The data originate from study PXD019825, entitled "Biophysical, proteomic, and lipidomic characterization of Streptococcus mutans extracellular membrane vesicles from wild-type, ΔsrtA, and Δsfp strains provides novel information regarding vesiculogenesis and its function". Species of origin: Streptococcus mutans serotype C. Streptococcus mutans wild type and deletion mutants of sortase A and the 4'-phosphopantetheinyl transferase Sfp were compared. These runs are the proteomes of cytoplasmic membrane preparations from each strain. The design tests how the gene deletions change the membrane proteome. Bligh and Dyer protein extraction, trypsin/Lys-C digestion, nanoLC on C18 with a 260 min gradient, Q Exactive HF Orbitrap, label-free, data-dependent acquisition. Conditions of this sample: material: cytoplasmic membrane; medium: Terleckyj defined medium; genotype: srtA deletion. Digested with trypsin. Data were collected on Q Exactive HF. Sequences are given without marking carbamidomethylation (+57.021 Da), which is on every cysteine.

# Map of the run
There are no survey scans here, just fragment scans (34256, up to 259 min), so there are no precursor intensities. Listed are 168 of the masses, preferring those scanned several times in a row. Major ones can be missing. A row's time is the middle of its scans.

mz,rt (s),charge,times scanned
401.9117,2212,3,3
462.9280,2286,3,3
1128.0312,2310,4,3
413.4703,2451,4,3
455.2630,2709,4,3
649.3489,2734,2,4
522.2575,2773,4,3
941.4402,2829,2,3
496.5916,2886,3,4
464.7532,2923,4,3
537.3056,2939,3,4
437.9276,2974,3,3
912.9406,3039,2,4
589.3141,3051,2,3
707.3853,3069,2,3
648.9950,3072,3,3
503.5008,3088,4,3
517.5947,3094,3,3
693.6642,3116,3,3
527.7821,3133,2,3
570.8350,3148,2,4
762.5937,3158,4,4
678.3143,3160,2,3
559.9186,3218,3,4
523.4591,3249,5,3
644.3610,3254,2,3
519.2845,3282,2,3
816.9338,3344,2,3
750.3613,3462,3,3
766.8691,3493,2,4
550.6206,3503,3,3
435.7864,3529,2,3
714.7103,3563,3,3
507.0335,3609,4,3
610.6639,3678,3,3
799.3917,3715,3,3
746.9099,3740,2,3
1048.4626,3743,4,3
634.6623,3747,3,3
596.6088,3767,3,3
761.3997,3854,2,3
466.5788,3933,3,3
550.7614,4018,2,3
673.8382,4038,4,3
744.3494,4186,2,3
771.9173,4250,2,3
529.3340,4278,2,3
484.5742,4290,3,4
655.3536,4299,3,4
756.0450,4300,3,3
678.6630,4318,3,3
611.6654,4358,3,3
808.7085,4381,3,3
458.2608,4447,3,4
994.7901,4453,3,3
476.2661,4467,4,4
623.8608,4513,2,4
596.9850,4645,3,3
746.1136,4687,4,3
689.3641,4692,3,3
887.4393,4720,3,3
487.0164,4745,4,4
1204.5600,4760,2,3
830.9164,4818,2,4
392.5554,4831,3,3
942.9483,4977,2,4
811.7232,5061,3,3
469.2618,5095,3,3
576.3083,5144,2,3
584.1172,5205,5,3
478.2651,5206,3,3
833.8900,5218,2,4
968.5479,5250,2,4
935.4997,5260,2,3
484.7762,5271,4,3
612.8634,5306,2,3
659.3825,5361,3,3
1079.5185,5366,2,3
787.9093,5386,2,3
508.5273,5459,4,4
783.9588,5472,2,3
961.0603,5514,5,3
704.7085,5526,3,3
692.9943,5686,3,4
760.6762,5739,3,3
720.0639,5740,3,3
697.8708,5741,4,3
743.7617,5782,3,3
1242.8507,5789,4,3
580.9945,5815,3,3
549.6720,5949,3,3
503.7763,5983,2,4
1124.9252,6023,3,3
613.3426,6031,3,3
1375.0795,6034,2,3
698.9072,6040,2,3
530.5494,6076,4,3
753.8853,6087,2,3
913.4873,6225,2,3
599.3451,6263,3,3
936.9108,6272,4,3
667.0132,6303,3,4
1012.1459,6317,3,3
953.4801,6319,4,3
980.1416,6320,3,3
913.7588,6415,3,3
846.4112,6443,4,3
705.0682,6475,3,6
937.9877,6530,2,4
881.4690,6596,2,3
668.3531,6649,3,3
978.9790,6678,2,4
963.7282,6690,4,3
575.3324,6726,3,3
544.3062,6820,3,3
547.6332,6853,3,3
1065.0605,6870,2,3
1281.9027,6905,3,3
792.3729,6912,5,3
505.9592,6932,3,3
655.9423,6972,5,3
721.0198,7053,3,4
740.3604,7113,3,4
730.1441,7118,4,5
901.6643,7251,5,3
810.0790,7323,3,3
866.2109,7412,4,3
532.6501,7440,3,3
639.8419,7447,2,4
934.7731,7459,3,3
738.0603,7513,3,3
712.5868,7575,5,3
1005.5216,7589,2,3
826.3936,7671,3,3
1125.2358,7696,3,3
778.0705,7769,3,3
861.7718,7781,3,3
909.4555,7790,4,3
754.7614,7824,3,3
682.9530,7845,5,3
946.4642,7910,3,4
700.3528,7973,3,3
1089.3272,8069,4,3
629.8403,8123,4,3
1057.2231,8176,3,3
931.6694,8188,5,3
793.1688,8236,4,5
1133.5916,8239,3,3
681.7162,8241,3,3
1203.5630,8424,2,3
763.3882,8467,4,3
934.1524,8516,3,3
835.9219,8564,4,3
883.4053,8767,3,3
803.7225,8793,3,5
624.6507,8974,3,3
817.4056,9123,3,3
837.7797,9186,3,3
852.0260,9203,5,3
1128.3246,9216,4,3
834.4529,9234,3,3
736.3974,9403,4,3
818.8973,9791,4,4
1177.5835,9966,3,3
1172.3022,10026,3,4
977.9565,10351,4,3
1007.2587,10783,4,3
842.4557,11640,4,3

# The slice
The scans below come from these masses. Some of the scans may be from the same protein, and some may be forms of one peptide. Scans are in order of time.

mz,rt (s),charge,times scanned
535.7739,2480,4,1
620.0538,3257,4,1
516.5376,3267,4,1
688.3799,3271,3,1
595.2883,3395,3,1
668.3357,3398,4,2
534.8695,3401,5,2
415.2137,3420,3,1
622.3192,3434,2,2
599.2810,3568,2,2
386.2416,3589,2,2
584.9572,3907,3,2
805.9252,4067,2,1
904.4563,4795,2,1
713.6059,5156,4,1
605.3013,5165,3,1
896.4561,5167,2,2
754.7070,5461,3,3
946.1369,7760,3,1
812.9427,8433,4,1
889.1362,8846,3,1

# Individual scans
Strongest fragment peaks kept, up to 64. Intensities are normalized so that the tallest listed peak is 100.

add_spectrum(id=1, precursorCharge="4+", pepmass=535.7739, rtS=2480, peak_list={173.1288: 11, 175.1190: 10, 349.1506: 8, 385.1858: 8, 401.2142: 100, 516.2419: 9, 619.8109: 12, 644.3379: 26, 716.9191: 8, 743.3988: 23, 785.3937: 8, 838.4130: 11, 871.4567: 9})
Suggested sequence: AASKESGATVFGYQVKDPER
Conf.: 0.90
From: Glucose-1-phosphate thymidylyltransferase (rmlA, P95778)
Identified fragments: y1 (175.1190), int. GYQ (349.1506), y3 (401.2142), y4 (516.2419), y10 2+ (619.8109), y5 (644.3379), y6 (743.3988), y7 (871.4567)

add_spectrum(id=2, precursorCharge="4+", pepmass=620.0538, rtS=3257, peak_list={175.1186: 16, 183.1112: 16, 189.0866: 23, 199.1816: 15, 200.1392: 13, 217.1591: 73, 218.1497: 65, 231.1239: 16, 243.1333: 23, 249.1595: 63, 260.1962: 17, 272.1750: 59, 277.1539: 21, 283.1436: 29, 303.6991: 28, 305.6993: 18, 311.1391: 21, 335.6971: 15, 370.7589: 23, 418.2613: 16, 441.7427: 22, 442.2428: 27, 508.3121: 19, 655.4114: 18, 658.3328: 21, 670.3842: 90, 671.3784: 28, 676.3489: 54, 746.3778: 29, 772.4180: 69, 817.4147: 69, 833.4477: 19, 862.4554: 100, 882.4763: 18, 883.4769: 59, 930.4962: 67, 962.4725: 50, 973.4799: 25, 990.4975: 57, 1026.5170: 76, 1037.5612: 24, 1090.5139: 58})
Suggested sequence: IWNDKHSYDEAKQSVEESLAK
Conf.: 0.90
From: Reductase (SMU_837, Q8DUR6)
Identified fragments: y2 (218.1497), a2 (272.1750), y4 (418.2613), y6-H2O (658.3328), y6 (676.3489), y8 (862.4554), y9-NH3 (973.4799), y9 (990.4975)
Probable second peptide in the scan: KADKVLIGGGM[+15.9949]TYTFLK, charge 3, m/z 620.01; its peaks: b2 (200.1392), y2 (260.1962), y4 (508.3121), b6 (655.4114), y5 (671.3784), y6 (772.4180), y10 (1090.5139)

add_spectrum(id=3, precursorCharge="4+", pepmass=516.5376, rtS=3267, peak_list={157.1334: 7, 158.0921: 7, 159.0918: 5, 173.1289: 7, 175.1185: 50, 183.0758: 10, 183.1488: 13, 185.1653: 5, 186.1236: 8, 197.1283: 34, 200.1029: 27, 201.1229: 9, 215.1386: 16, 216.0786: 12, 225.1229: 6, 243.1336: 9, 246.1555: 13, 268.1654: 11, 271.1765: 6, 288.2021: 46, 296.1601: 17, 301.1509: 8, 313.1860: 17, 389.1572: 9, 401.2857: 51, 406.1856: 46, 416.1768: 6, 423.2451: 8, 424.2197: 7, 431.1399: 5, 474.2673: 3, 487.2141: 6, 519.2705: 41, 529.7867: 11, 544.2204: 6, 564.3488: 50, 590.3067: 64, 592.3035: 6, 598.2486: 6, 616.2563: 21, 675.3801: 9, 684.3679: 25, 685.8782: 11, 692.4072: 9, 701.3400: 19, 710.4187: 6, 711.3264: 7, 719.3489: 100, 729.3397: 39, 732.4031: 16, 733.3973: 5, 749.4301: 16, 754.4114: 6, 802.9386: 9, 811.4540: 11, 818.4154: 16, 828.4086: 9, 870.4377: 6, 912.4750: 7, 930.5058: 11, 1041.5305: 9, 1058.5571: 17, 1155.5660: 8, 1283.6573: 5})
Suggested sequence: ELAQPLKKNEYGQYLLR
Conf.: 0.99
From: Glucose-1-phosphate thymidylyltransferase (rmlA, P95778)
Identified fragments: y1-NH3 (158.0921), y1 (175.1185), a2 (215.1386), b2-H2O (225.1229), b2 (243.1336), y2-NH3 (271.1765), y2 (288.2021), b3-H2O (296.1601), int. LAQ (313.1860), y3 (401.2857), b4-H2O (424.2197), y4 (564.3488), y5-NH3 (675.3801), y5 (692.4072), int. PLKKNE (710.4187), y6-NH3 (732.4031), y6 (749.4301), y12-NH3 2+ (754.4114), y13-NH3 2+ (802.9386), y13 2+ (811.4540), y8 (1041.5305), y9 (1155.5660)
Probable second peptide in the scan: GKDDAELVEALCAR, charge 3, m/z 516.26; its peaks: b2 (186.1236), y2 (246.1555), b3 (301.1509), y3 (406.1856), b4 (416.1768), b5 (487.2141), y4 (519.2705), y5 (590.3067), b6 (616.2563), y6 (719.3489), b7 (729.3397), y7 (818.4154), b8 (828.4086)

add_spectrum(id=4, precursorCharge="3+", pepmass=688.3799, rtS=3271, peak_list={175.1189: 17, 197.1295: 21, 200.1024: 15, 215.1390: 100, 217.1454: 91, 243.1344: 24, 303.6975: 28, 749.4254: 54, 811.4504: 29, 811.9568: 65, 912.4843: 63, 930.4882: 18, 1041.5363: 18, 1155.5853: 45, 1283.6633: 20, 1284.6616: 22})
The same neutral mass as scan 3, at another charge and at about the same time. Shared peaks include scan 3's b2, y1, y6, y8, y9 and y13 2+.
Suggested sequence: ELAQPLKKNEYGQYLLR
Conf.: 0.99
From: Glucose-1-phosphate thymidylyltransferase (rmlA, P95778)
Identified fragments: y1 (175.1189), int. AQ (200.1024), a2 (215.1390), b2 (243.1344), y6 (749.4254), y13 2+ (811.4504), y7 (912.4843), y8 (1041.5363), y9 (1155.5853), y10 (1283.6633), y10 isotope (1284.6616)

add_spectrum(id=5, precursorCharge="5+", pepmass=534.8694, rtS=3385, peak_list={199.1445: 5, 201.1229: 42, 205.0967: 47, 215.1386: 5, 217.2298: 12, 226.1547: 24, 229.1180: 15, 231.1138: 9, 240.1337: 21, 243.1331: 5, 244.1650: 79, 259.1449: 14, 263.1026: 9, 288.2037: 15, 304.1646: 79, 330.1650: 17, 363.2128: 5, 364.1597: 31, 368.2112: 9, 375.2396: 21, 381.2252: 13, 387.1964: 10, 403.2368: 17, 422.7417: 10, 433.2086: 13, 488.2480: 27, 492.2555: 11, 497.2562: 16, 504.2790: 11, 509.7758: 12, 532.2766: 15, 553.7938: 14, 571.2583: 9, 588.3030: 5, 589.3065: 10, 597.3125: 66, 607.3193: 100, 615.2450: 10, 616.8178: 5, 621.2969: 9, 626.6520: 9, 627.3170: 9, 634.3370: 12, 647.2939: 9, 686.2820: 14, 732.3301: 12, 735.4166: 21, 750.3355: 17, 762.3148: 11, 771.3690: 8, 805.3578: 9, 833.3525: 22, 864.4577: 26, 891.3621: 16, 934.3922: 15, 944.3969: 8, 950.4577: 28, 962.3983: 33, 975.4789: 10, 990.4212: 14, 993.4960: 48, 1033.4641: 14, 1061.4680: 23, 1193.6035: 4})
Suggested sequence: FGVVEFDNDRNAISIEEKPEHPK
Conf.: 0.99
From: Glucose-1-phosphate thymidylyltransferase (rmlA, P95778)
Identified fragments: int. VV (199.1445), int. IS (201.1229), b2 (205.0967), int. IE-CO (215.1386), y2-H2O (226.1547), int. VE (229.1180), int. IE (243.1331), y2 (244.1650), int. FD (263.1026), b3 (304.1646), int. SIE (330.1650), y3-H2O (363.2128), int. PEH (364.1597), y6 2+ (368.2112), a4 (375.2396), y3 (381.2252), b4 (403.2368), y8-H2O 2+ (488.2480), y4-H2O (492.2555), y8 2+ (497.2562), a5 (504.2790), b5 (532.2766), y9 2+ (553.7938), y15 3+ (588.3030), y5-H2O (589.3065), y10 2+ (597.3125), y5 (607.3193), b11 2+ (647.2939), y6 (735.4166), y7 (864.4577), y8-H2O (975.4789), y8 (993.4960), y10 (1193.6035)

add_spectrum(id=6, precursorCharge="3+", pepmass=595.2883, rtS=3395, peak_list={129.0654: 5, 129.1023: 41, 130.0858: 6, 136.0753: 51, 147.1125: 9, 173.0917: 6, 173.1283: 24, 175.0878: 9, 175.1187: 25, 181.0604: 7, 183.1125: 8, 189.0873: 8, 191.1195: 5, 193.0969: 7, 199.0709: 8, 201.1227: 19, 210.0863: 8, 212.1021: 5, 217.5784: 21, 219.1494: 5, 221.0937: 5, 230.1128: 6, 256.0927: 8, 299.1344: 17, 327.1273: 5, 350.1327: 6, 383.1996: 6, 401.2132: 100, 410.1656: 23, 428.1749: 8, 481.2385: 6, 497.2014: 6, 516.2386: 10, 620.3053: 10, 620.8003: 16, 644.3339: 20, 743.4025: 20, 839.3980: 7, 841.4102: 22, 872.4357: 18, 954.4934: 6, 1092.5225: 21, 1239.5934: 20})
Compared with scan 1, this peptide measures about 356.22 Da lighter. The peaks in common include that scan's y1, y3, y4, y5 and y6.
Suggested sequence: ESGATVFGYQ[+0.9840]VKDPER
Conf.: 0.99
From: Glucose-1-phosphate thymidylyltransferase (rmlA, P95778)
Identified fragments: int. GA (129.0654), immonium Y (136.0753), int. AT (173.0917), int. TV-CO (173.1283), y1 (175.1187), int. TV-H2O (183.1125), a2 (189.0873), b2-H2O (199.0709), int. TV (201.1227), int. GAT-H2O (212.1021), int. GAT (230.1128), b3-H2O (256.0927), b4-H2O (327.1273), int. GYQ[+0.9840] (350.1327), y3-H2O (383.1996), y3 (401.2132), b5-H2O (428.1749), int. FGYQ[+0.9840] (497.2014), y4 (516.2386), y10 2+ (620.3053), y5 (644.3339), y6 (743.4025), y7 (872.4357), y9 (1092.5225), y10 (1239.5934)

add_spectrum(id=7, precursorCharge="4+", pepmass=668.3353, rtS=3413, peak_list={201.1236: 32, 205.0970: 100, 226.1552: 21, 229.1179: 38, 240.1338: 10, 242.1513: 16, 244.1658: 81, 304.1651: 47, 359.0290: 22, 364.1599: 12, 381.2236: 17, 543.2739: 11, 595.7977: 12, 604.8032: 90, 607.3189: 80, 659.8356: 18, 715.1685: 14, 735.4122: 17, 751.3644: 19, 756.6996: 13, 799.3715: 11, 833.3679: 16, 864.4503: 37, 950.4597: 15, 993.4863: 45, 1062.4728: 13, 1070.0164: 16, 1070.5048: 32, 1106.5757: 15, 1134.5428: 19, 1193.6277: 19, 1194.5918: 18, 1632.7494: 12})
The same neutral mass as scan 5, in a different charge state and at about the same time. Recurring here: scan 5's b3, y2, y3, y5, y6, y7, y8 and y10.
Suggested sequence: FGVVEFDNDRNAISIEEKPEHPK
Conf.: 0.99
From: Glucose-1-phosphate thymidylyltransferase (rmlA, P95778)
Identified fragments: int. IS (201.1236), b2 (205.0970), y2-H2O (226.1552), int. VE (229.1179), y2 (244.1658), b3 (304.1651), int. PEH (364.1599), y3 (381.2236), y5 (607.3189), y6 (735.4122), y19 3+ (756.6996), y7 (864.4503), y8 (993.4863), y18 2+ (1070.0164), y9 (1106.5757), y19 2+ (1134.5428), y10 (1193.6277)

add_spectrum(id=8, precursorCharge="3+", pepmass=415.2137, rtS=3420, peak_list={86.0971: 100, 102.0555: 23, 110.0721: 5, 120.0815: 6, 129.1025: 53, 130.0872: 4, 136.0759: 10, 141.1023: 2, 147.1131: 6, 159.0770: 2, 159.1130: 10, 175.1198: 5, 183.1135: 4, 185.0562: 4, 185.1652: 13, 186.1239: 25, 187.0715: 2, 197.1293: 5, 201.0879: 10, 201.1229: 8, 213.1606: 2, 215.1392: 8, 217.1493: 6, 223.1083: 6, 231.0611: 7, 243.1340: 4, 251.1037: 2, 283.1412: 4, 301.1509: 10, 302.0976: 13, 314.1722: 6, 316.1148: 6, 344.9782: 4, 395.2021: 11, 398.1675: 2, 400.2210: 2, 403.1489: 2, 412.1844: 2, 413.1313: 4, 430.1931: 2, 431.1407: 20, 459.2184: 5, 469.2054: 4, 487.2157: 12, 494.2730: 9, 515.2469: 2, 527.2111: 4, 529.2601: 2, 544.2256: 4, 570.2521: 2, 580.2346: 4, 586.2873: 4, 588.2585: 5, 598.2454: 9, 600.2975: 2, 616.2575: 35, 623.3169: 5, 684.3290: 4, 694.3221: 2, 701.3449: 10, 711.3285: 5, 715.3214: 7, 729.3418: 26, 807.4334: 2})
Suggested sequence: SVSYALEVGYR
Conf.: 0.95
From: Reductase (SMU_837, Q8DUR6)
Identified fragments: immonium L/I (86.0971), immonium E (102.0555), immonium Y (136.0759), a2 (159.1130), y1 (175.1198), int. ALE (314.1722), y3 (395.2021), y4 (494.2730), y9 2+ (529.2601), y5 (623.3169), y7 (807.4334)

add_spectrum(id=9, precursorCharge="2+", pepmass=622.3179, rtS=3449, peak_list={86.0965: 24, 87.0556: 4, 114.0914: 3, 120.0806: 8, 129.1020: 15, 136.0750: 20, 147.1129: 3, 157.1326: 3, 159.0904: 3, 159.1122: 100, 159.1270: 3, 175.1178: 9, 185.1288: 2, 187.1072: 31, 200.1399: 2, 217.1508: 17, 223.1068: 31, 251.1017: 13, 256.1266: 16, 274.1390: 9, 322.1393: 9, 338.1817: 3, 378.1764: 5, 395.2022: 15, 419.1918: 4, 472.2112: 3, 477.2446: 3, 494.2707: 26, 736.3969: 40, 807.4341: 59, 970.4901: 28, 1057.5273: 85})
The same neutral mass as scan 8, at another charge and at about the same time. The peaks in common include that scan's y1, y3, y4 and y7.
Suggested sequence: SVSYALEVGYR
Conf.: 0.99
From: Reductase (SMU_837, Q8DUR6)
Identified fragments: immonium L/I (86.0965), immonium Y (136.0750), int. AL-CO (157.1326), a2 (159.1122), y1 (175.1178), int. AL (185.1288), b2 (187.1072), int. SY-CO (223.1068), int. SY (251.1017), b3-H2O (256.1266), b3 (274.1390), int. SYA (322.1393), y2 (338.1817), y3-NH3 (378.1764), y3 (395.2022), b4-H2O (419.1918), y4-NH3 (477.2446), y4 (494.2707), y6 (736.3969), y7 (807.4341), y8 (970.4901), y9 (1057.5273)

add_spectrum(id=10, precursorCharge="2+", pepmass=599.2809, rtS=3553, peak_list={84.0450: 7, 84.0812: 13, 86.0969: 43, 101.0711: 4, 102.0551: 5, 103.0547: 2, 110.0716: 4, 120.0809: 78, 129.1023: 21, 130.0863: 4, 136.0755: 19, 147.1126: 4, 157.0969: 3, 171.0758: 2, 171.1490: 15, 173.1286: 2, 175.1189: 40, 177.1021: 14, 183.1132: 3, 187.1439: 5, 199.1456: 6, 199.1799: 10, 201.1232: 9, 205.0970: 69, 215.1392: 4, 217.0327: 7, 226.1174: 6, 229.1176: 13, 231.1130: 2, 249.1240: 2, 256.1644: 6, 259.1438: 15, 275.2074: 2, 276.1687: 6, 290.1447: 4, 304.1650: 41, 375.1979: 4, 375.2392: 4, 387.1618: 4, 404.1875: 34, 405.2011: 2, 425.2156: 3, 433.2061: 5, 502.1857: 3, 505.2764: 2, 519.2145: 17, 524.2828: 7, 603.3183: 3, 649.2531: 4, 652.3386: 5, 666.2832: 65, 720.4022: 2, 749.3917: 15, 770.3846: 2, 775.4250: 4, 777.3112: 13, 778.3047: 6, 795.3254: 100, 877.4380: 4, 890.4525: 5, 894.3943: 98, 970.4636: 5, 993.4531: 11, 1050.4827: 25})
Suggested sequence: FGVVEFDNDR
Conf.: 0.99
From: Glucose-1-phosphate thymidylyltransferase (rmlA, P95778)
Identified fragments: immonium E-H2O (84.0450), immonium E (102.0551), immonium F (120.0809), int. GV-CO (129.1023), int. GV (157.0969), int. VV-CO (171.1490), y1 (175.1189), a2 (177.1021), int. VV (199.1456), int. VE-CO (201.1232), b2 (205.0970), int. VE (229.1176), int. GVV (256.1644), a3 (276.1687), y2 (290.1447), b3 (304.1650), y3-NH3 (387.1618), y3 (404.1875), y4-NH3 (502.1857), y4 (519.2145), y5-NH3 (649.2531), y5 (666.2832), y6-H2O (777.3112), y6-NH3 (778.3047), y6 (795.3254), y7 (894.3943), y8 (993.4531), y9 (1050.4827)

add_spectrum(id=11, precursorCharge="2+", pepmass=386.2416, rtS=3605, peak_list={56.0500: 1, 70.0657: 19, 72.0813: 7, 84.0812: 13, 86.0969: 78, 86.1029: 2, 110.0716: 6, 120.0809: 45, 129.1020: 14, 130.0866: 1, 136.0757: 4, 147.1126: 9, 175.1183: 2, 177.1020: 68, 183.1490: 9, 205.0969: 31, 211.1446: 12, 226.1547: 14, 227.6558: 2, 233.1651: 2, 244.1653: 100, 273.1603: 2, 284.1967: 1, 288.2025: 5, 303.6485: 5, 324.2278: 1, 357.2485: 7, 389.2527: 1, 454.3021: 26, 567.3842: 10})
Suggested sequence: GFLPLPK
Conf.: 0.99
From: Reductase (SMU_837, Q8DUR6)
Identified fragments: immonium P (70.0657), immonium K-NH3 (84.0812), immonium L/I (86.0969), immonium F (120.0809), y1-H2O (129.1020), y1-NH3 (130.0866), y1 (147.1126), a2 (177.1020), int. LP-CO (183.1490), b2 (205.0969), int. LP (211.1446), y2-H2O (226.1547), y4 2+ (227.6558), y2 (244.1653), y5 2+ (284.1967), int. LPL (324.2278), y3 (357.2485), y4 (454.3021), y5 (567.3842)

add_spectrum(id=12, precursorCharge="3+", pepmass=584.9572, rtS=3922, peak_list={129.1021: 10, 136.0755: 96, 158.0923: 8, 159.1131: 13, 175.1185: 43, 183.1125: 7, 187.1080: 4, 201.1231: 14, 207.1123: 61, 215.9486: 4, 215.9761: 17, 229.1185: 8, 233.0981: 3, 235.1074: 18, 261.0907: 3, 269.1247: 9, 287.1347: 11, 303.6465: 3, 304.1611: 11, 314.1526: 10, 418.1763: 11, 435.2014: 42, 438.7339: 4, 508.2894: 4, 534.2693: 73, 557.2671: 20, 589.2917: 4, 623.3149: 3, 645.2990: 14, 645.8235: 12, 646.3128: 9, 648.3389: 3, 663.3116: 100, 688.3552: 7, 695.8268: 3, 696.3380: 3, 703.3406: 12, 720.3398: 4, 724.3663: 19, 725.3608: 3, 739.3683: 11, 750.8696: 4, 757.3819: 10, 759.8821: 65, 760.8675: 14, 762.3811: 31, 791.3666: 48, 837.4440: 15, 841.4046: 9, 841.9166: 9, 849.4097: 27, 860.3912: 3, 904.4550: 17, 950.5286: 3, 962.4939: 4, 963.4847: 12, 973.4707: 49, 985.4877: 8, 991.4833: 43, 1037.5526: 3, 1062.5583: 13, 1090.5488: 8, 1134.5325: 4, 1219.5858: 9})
Suggested sequence: AYLDRGDLSVEVMER
Conf.: 0.99
From: Glucose-1-phosphate thymidylyltransferase (rmlA, P95778)
Identified fragments: immonium Y (136.0755), y1-NH3 (158.0923), int. SV-CO (159.1131), y1 (175.1185), int. LS-H2O (183.1125), int. SV (187.1080), int. LS (201.1231), a2 (207.1123), int. LD (229.1185), b2 (235.1074), int. ME (261.0907), y2-NH3 (287.1347), y2 (304.1611), y3-NH3 (418.1763), y3 (435.2014), y4 (534.2693), y5-H2O (645.2990), y11 2+ (645.8235), y5 (663.3116), y12 2+ (703.3406), b13 2+ (725.3608), y13-H2O 2+ (750.8696), y13 2+ (759.8821), y6 (762.3811), b7 (791.3666), y14 2+ (841.4046), y7 (849.4097), b8 (904.4550), y8 (962.4939), a9 (963.4847), b9-H2O (973.4707), b9 (991.4833), a10 (1062.5583), b10 (1090.5488), y10 (1134.5325), b11 (1219.5858)
Probable second peptide in the scan: MSIITDVYAR, charge 2, m/z 584.81; its peaks: y4 (508.2894), y5 (623.3149), y7 (837.4440), y8 (950.5286)

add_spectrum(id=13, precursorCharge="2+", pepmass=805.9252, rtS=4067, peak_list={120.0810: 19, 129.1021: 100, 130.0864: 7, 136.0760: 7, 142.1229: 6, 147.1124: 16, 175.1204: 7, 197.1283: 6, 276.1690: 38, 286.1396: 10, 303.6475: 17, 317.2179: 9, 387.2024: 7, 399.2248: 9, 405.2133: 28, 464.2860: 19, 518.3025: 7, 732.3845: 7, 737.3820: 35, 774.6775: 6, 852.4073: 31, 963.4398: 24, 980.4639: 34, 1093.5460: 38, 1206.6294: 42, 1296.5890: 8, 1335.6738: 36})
Suggested sequence: FKELLQDGSEFGIK
Conf.: 0.99
From: Glucose-1-phosphate thymidylyltransferase (rmlA, P95778)
Identified fragments: immonium F (120.0810), y1-H2O (129.1021), y1-NH3 (130.0864), y1 (147.1124), b2 (276.1690), y3 (317.2179), b3-H2O (387.2024), b3 (405.2133), y4 (464.2860), b4 (518.3025), y13 2+ (732.3845), y7 (737.3820), y8 (852.4073), y9-NH3 (963.4398), y9 (980.4639), y10 (1093.5460), y11 (1206.6294), y12 (1335.6738)

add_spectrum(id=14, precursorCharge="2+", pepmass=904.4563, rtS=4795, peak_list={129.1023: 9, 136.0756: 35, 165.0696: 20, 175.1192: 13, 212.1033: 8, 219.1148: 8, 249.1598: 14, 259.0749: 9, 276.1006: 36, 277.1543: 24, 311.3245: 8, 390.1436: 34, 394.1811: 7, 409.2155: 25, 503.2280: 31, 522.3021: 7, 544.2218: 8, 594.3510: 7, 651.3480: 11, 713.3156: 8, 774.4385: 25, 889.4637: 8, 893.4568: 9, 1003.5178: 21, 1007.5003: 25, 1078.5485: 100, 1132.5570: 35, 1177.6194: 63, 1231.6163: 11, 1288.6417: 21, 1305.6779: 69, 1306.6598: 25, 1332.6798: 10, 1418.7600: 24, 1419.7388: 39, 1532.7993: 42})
Suggested sequence: M[+15.9949]QNLQVANLEEIAYR
Conf.: 0.99
From: Glucose-1-phosphate thymidylyltransferase (rmlA, P95778)
Identified fragments: immonium Y (136.0756), y1 (175.1192), b2-CH4SO (212.1033), b2-NH3 (259.0749), b2 (276.1006), b3 (390.1436), y3 (409.2155), b4 (503.2280), y4 (522.3021), y5 (651.3480), y9 (1078.5485), y10 (1177.6194), y11-NH3 (1288.6417), y11 (1305.6779), y12 (1418.7600), y13 (1532.7993)

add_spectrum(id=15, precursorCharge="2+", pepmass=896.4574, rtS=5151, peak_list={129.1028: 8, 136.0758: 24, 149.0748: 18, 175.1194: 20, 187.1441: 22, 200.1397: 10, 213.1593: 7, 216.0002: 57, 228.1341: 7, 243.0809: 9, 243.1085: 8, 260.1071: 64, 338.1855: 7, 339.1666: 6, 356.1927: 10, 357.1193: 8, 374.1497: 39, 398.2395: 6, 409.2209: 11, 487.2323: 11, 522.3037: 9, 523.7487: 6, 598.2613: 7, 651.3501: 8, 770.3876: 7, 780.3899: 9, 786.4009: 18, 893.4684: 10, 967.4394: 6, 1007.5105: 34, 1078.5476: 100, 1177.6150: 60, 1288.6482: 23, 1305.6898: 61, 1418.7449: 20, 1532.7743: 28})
Relative to scan 14, the neutral mass is about 16.00 Da lighter. Recurring here: scan 14's y1, y3, y4, y5, y9, y10, y11 and y12. Shifted by that mass: scan 14's b2 to 260.1071, b3 to 374.1497, b4 to 487.2323.
Suggested sequence: MQNLQVANLEEIAYR
Conf.: 0.99
From: Glucose-1-phosphate thymidylyltransferase (rmlA, P95778)
Identified fragments: immonium Y (136.0758), y1 (175.1194), int. NL-CO (200.1397), int. NL (228.1341), b2-NH3 (243.0809), int. QN (243.1085), b2 (260.1071), y2 (338.1855), int. QNL (356.1927), b3-NH3 (357.1193), b3 (374.1497), int. VANL (398.2395), y3 (409.2209), b4 (487.2323), y4 (522.3037), b5-NH3 (598.2613), y5 (651.3501), y6 (780.3899), y7 (893.4684), y8 (1007.5105), y9 (1078.5476), y10 (1177.6150), y11-NH3 (1288.6482), y11 (1305.6898), y12 (1418.7449)

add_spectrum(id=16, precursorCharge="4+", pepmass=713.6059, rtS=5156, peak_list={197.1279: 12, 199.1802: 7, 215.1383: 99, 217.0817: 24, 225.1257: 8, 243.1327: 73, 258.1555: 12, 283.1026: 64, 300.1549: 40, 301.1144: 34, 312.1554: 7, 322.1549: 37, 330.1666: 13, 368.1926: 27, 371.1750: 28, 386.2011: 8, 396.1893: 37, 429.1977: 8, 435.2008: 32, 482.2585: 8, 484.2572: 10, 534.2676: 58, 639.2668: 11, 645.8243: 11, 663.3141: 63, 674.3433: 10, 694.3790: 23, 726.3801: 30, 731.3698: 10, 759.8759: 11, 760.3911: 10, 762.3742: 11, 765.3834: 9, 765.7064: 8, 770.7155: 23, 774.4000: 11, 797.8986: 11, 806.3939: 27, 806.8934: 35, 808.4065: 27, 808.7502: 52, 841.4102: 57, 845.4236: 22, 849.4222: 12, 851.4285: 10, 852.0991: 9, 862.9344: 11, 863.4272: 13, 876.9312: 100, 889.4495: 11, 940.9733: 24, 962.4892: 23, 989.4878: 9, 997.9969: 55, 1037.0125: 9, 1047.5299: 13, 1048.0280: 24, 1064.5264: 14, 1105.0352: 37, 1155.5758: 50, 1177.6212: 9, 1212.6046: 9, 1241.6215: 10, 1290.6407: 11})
Relative to scan 12, the neutral mass is about 1098.54 Da heavier. Recurring here: scan 12's y4, y5, y6, y7, y8, y11 2+, y13 2+ and y14 2+.
Suggested sequence: GELEITDVNKAYLDRGDLSVEVMER
Conf.: 0.99
From: Glucose-1-phosphate thymidylyltransferase (rmlA, P95778)
Identified fragments: int. IT-H2O (197.1279), int. IT (215.1383), int. TD (217.0817), int. EL (243.1327), b3 (300.1549), int. ITD-H2O (312.1554), int. ITD (330.1666), b4 (429.1977), y3 (435.2008), y4 (534.2676), y11 2+ (645.8243), y5 (663.3141), y13 2+ (759.8759), y6 (762.3742), y20 3+ (770.7155), y21 3+ (808.4065), y14 2+ (841.4102), y7 (849.4222), y22 3+ (851.4285), y15 2+ (876.9312), y16 2+ (940.9733), y8 (962.4892), y17-NH3 2+ (989.4878), y17 2+ (997.9969), b19-NH3 2+ (1037.0125), y18 2+ (1047.5299), y18 2+ isotope (1048.0280), y19 2+ (1105.0352), y20 2+ (1155.5758), y11 (1290.6407)

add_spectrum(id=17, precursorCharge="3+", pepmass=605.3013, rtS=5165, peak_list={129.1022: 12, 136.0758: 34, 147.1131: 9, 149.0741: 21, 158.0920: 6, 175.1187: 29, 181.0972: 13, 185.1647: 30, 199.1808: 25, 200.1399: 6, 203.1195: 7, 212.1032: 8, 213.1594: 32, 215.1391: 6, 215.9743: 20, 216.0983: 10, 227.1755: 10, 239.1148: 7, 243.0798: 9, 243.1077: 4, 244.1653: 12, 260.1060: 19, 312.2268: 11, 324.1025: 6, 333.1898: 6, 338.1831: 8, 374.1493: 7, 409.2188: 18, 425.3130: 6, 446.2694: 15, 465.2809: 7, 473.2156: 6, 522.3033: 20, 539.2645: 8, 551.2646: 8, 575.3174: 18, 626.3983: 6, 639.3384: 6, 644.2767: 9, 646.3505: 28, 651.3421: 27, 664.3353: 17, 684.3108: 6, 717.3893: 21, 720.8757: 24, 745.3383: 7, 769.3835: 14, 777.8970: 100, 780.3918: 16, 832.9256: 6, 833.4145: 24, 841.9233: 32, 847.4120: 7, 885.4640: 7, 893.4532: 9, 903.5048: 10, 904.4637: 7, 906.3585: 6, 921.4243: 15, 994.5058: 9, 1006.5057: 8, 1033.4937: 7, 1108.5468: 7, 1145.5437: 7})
Suggested sequence: no reliable match

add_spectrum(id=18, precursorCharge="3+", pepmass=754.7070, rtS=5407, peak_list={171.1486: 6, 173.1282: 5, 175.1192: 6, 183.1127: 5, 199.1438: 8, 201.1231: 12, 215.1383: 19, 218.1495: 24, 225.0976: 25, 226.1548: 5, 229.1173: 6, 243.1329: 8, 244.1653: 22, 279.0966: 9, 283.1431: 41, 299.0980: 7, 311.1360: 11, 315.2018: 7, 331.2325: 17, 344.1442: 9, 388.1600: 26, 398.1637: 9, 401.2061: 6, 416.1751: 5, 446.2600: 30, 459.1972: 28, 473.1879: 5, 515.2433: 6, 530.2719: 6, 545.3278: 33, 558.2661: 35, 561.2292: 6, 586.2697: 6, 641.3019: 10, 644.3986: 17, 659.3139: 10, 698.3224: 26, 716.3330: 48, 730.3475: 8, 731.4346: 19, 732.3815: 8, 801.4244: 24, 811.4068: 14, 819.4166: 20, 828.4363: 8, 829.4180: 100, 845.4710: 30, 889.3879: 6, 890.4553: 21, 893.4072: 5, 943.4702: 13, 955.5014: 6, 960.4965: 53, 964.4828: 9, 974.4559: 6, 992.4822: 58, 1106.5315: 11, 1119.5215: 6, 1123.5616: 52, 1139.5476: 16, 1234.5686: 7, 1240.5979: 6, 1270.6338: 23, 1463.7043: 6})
Suggested sequence: SHYAVTGLYFYDNSVVDIAK
Conf.: 0.99
From: Glucose-1-phosphate thymidylyltransferase (rmlA, P95778)
Identified fragments: int. VV-CO (171.1486), int. VV (199.1438), y2-NH3 (201.1231), y2 (218.1495), b2 (225.0976), int. DI (229.1173), int. YD (279.0966), int. YF-CO (283.1431), int. YF (311.1360), y3 (331.2325), b3 (388.1600), int. DNSV (416.1751), y4 (446.2600), b4 (459.1972), a5 (530.2719), y5 (545.3278), b5 (558.2661), b6-H2O (641.3019), y6 (644.3986), b6 (659.3139), b7-H2O (698.3224), b7 (716.3330), y7 (731.4346), a8 (801.4244), b8-H2O (811.4068), y8-NH3 (828.4363), b8 (829.4180), y8 (845.4710), y9-NH3 (943.4702), y9 (960.4965), a9 (964.4828), b9 (992.4822), y10-NH3 (1106.5315), y10 (1123.5616), b10 (1139.5476), y11 (1270.6338)

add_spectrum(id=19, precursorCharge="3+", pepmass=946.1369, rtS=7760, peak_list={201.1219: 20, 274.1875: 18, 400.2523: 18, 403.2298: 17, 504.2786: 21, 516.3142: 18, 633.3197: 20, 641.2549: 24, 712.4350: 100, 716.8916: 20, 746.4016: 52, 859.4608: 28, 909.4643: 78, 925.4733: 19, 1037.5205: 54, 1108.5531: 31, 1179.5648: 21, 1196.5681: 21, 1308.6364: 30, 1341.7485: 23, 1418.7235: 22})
Suggested sequence: GFAWLDTGTHESLLEAAQYIETVQ[+0.9840]R
Conf.: 0.85
From: Glucose-1-phosphate thymidylyltransferase (rmlA, P95778)
Identified fragments: int. SL (201.1219), y3 (403.2298), y4 (504.2786), y5 (633.3197), y6 (746.4016), y7 (909.4643), y8 (1037.5205), y9 (1108.5531), y21-NH3 2+ (1179.5648), y11 (1308.6364)

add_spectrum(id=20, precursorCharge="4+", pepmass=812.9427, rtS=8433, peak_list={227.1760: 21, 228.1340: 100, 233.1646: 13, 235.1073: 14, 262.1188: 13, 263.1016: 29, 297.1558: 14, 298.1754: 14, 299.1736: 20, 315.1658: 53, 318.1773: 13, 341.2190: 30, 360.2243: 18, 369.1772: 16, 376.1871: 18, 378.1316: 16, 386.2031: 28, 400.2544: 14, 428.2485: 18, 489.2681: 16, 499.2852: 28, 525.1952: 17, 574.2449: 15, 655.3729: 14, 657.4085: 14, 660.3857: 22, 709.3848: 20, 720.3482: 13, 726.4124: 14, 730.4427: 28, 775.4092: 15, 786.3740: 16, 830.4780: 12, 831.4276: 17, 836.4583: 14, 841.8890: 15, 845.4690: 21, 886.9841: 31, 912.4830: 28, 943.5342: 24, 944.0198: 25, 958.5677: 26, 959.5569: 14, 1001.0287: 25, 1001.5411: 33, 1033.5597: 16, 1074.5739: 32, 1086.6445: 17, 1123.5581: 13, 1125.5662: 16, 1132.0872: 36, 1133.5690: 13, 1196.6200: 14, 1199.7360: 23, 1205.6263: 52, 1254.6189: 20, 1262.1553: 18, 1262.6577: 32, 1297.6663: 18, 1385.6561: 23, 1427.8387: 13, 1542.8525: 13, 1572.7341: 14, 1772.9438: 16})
Suggested sequence: NILSNLAIFDFDLTEDDILKLDKIENVK
Conf.: 0.90
From: Reductase (SMU_837, Q8DUR6)
Identified fragments: int. IL (227.1760), b2 (228.1340), int. FD-CO (235.1073), int. FD (263.1016), int. LSN-H2O (297.1558), int. LSN (315.1658), b3 (341.2190), y3 (360.2243), int. IFD (376.1871), int. SNLA (386.2031), a4 (400.2544), b4 (428.2485), y4 (489.2681), int. FDFD (525.1952), b6 (655.3729), b7-NH3 (709.3848), b7 (726.4124), y6 (730.4427), y14 2+ (836.4583), y7 (845.4690), y15 2+ (886.9841), y16 2+ (943.5342), y8 (958.5677), y17 2+ (1001.0287), y18 2+ (1074.5739), y9 (1086.6445), y19-NH3 2+ (1123.5581), y19 2+ (1132.0872), y20-H2O 2+ (1196.6200), y10 (1199.7360), y20 2+ (1205.6263), y21 2+ (1262.1553), y21 2+ isotope (1262.6577), y22 2+ (1297.6663), y12 (1427.8387), y13 (1542.8525), y15 (1772.9438)

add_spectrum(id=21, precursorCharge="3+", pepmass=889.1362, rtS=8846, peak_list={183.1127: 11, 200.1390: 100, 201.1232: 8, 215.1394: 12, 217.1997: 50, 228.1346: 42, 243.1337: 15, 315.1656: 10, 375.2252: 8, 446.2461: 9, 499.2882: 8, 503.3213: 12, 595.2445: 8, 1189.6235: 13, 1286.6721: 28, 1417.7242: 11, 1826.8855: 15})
Suggested sequence: NILSNLAIFDFDLTEDDILKLDK
Conf.: 0.90
From: Reductase (SMU_837, Q8DUR6)
Identified fragments: int. LS-H2O (183.1127), a2 (200.1390), int. LS (201.1232), int. LT (215.1394), b2 (228.1346), int. LSN (315.1656), y3 (375.2252), y4 (503.3213), y10 (1189.6235), y12 (1417.7242), y15 (1826.8855)

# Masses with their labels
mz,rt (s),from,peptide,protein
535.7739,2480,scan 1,AASKESGATVFGYQVKDPER,rmlA
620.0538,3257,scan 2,IWNDKHSYDEAKQSVEESLAK,Reductase (Q8DUR6)
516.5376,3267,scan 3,ELAQPLKKNEYGQYLLR,rmlA
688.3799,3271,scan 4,ELAQPLKKNEYGQYLLR,rmlA
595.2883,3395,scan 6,ESGATVFGYQ[+0.9840]VKDPER,rmlA
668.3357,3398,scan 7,FGVVEFDNDRNAISIEEKPEHPK,rmlA
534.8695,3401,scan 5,FGVVEFDNDRNAISIEEKPEHPK,rmlA
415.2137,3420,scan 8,SVSYALEVGYR,Reductase (Q8DUR6)
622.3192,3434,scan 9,SVSYALEVGYR,Reductase (Q8DUR6)
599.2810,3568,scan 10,FGVVEFDNDR,rmlA
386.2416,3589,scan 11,GFLPLPK,Reductase (Q8DUR6)
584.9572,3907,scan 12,AYLDRGDLSVEVMER,rmlA
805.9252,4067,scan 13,FKELLQDGSEFGIK,rmlA
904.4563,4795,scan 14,M[+15.9949]QNLQVANLEEIAYR,rmlA
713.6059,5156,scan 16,GELEITDVNKAYLDRGDLSVEVMER,rmlA
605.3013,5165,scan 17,not assigned,-
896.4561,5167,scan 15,MQNLQVANLEEIAYR,rmlA
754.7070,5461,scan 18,SHYAVTGLYFYDNSVVDIAK,rmlA
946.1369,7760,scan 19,GFAWLDTGTHESLLEAAQYIETVQ[+0.9840]R,rmlA
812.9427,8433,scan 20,NILSNLAIFDFDLTEDDILKLDKIENVK,Reductase (Q8DUR6)
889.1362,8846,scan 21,NILSNLAIFDFDLTEDDILKLDK,Reductase (Q8DUR6)

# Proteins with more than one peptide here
- Scans 1, 3, 4, 5, 6, 7, 10, 12, 13, 14, 15, 16, 18 and 19: 11 peptides of Glucose-1-phosphate thymidylyltransferase (rmlA, P95778). These scans cover residues 61-74, 123-185, 193-257 and 268-284 of its 289 residues.
- Scans 2, 8, 9, 11, 20 and 21: 5 peptides of Reductase (SMU_837, Q8DUR6). These scans cover residues 31-41, 75-95, 231-237 and 243-270 of its 280 residues.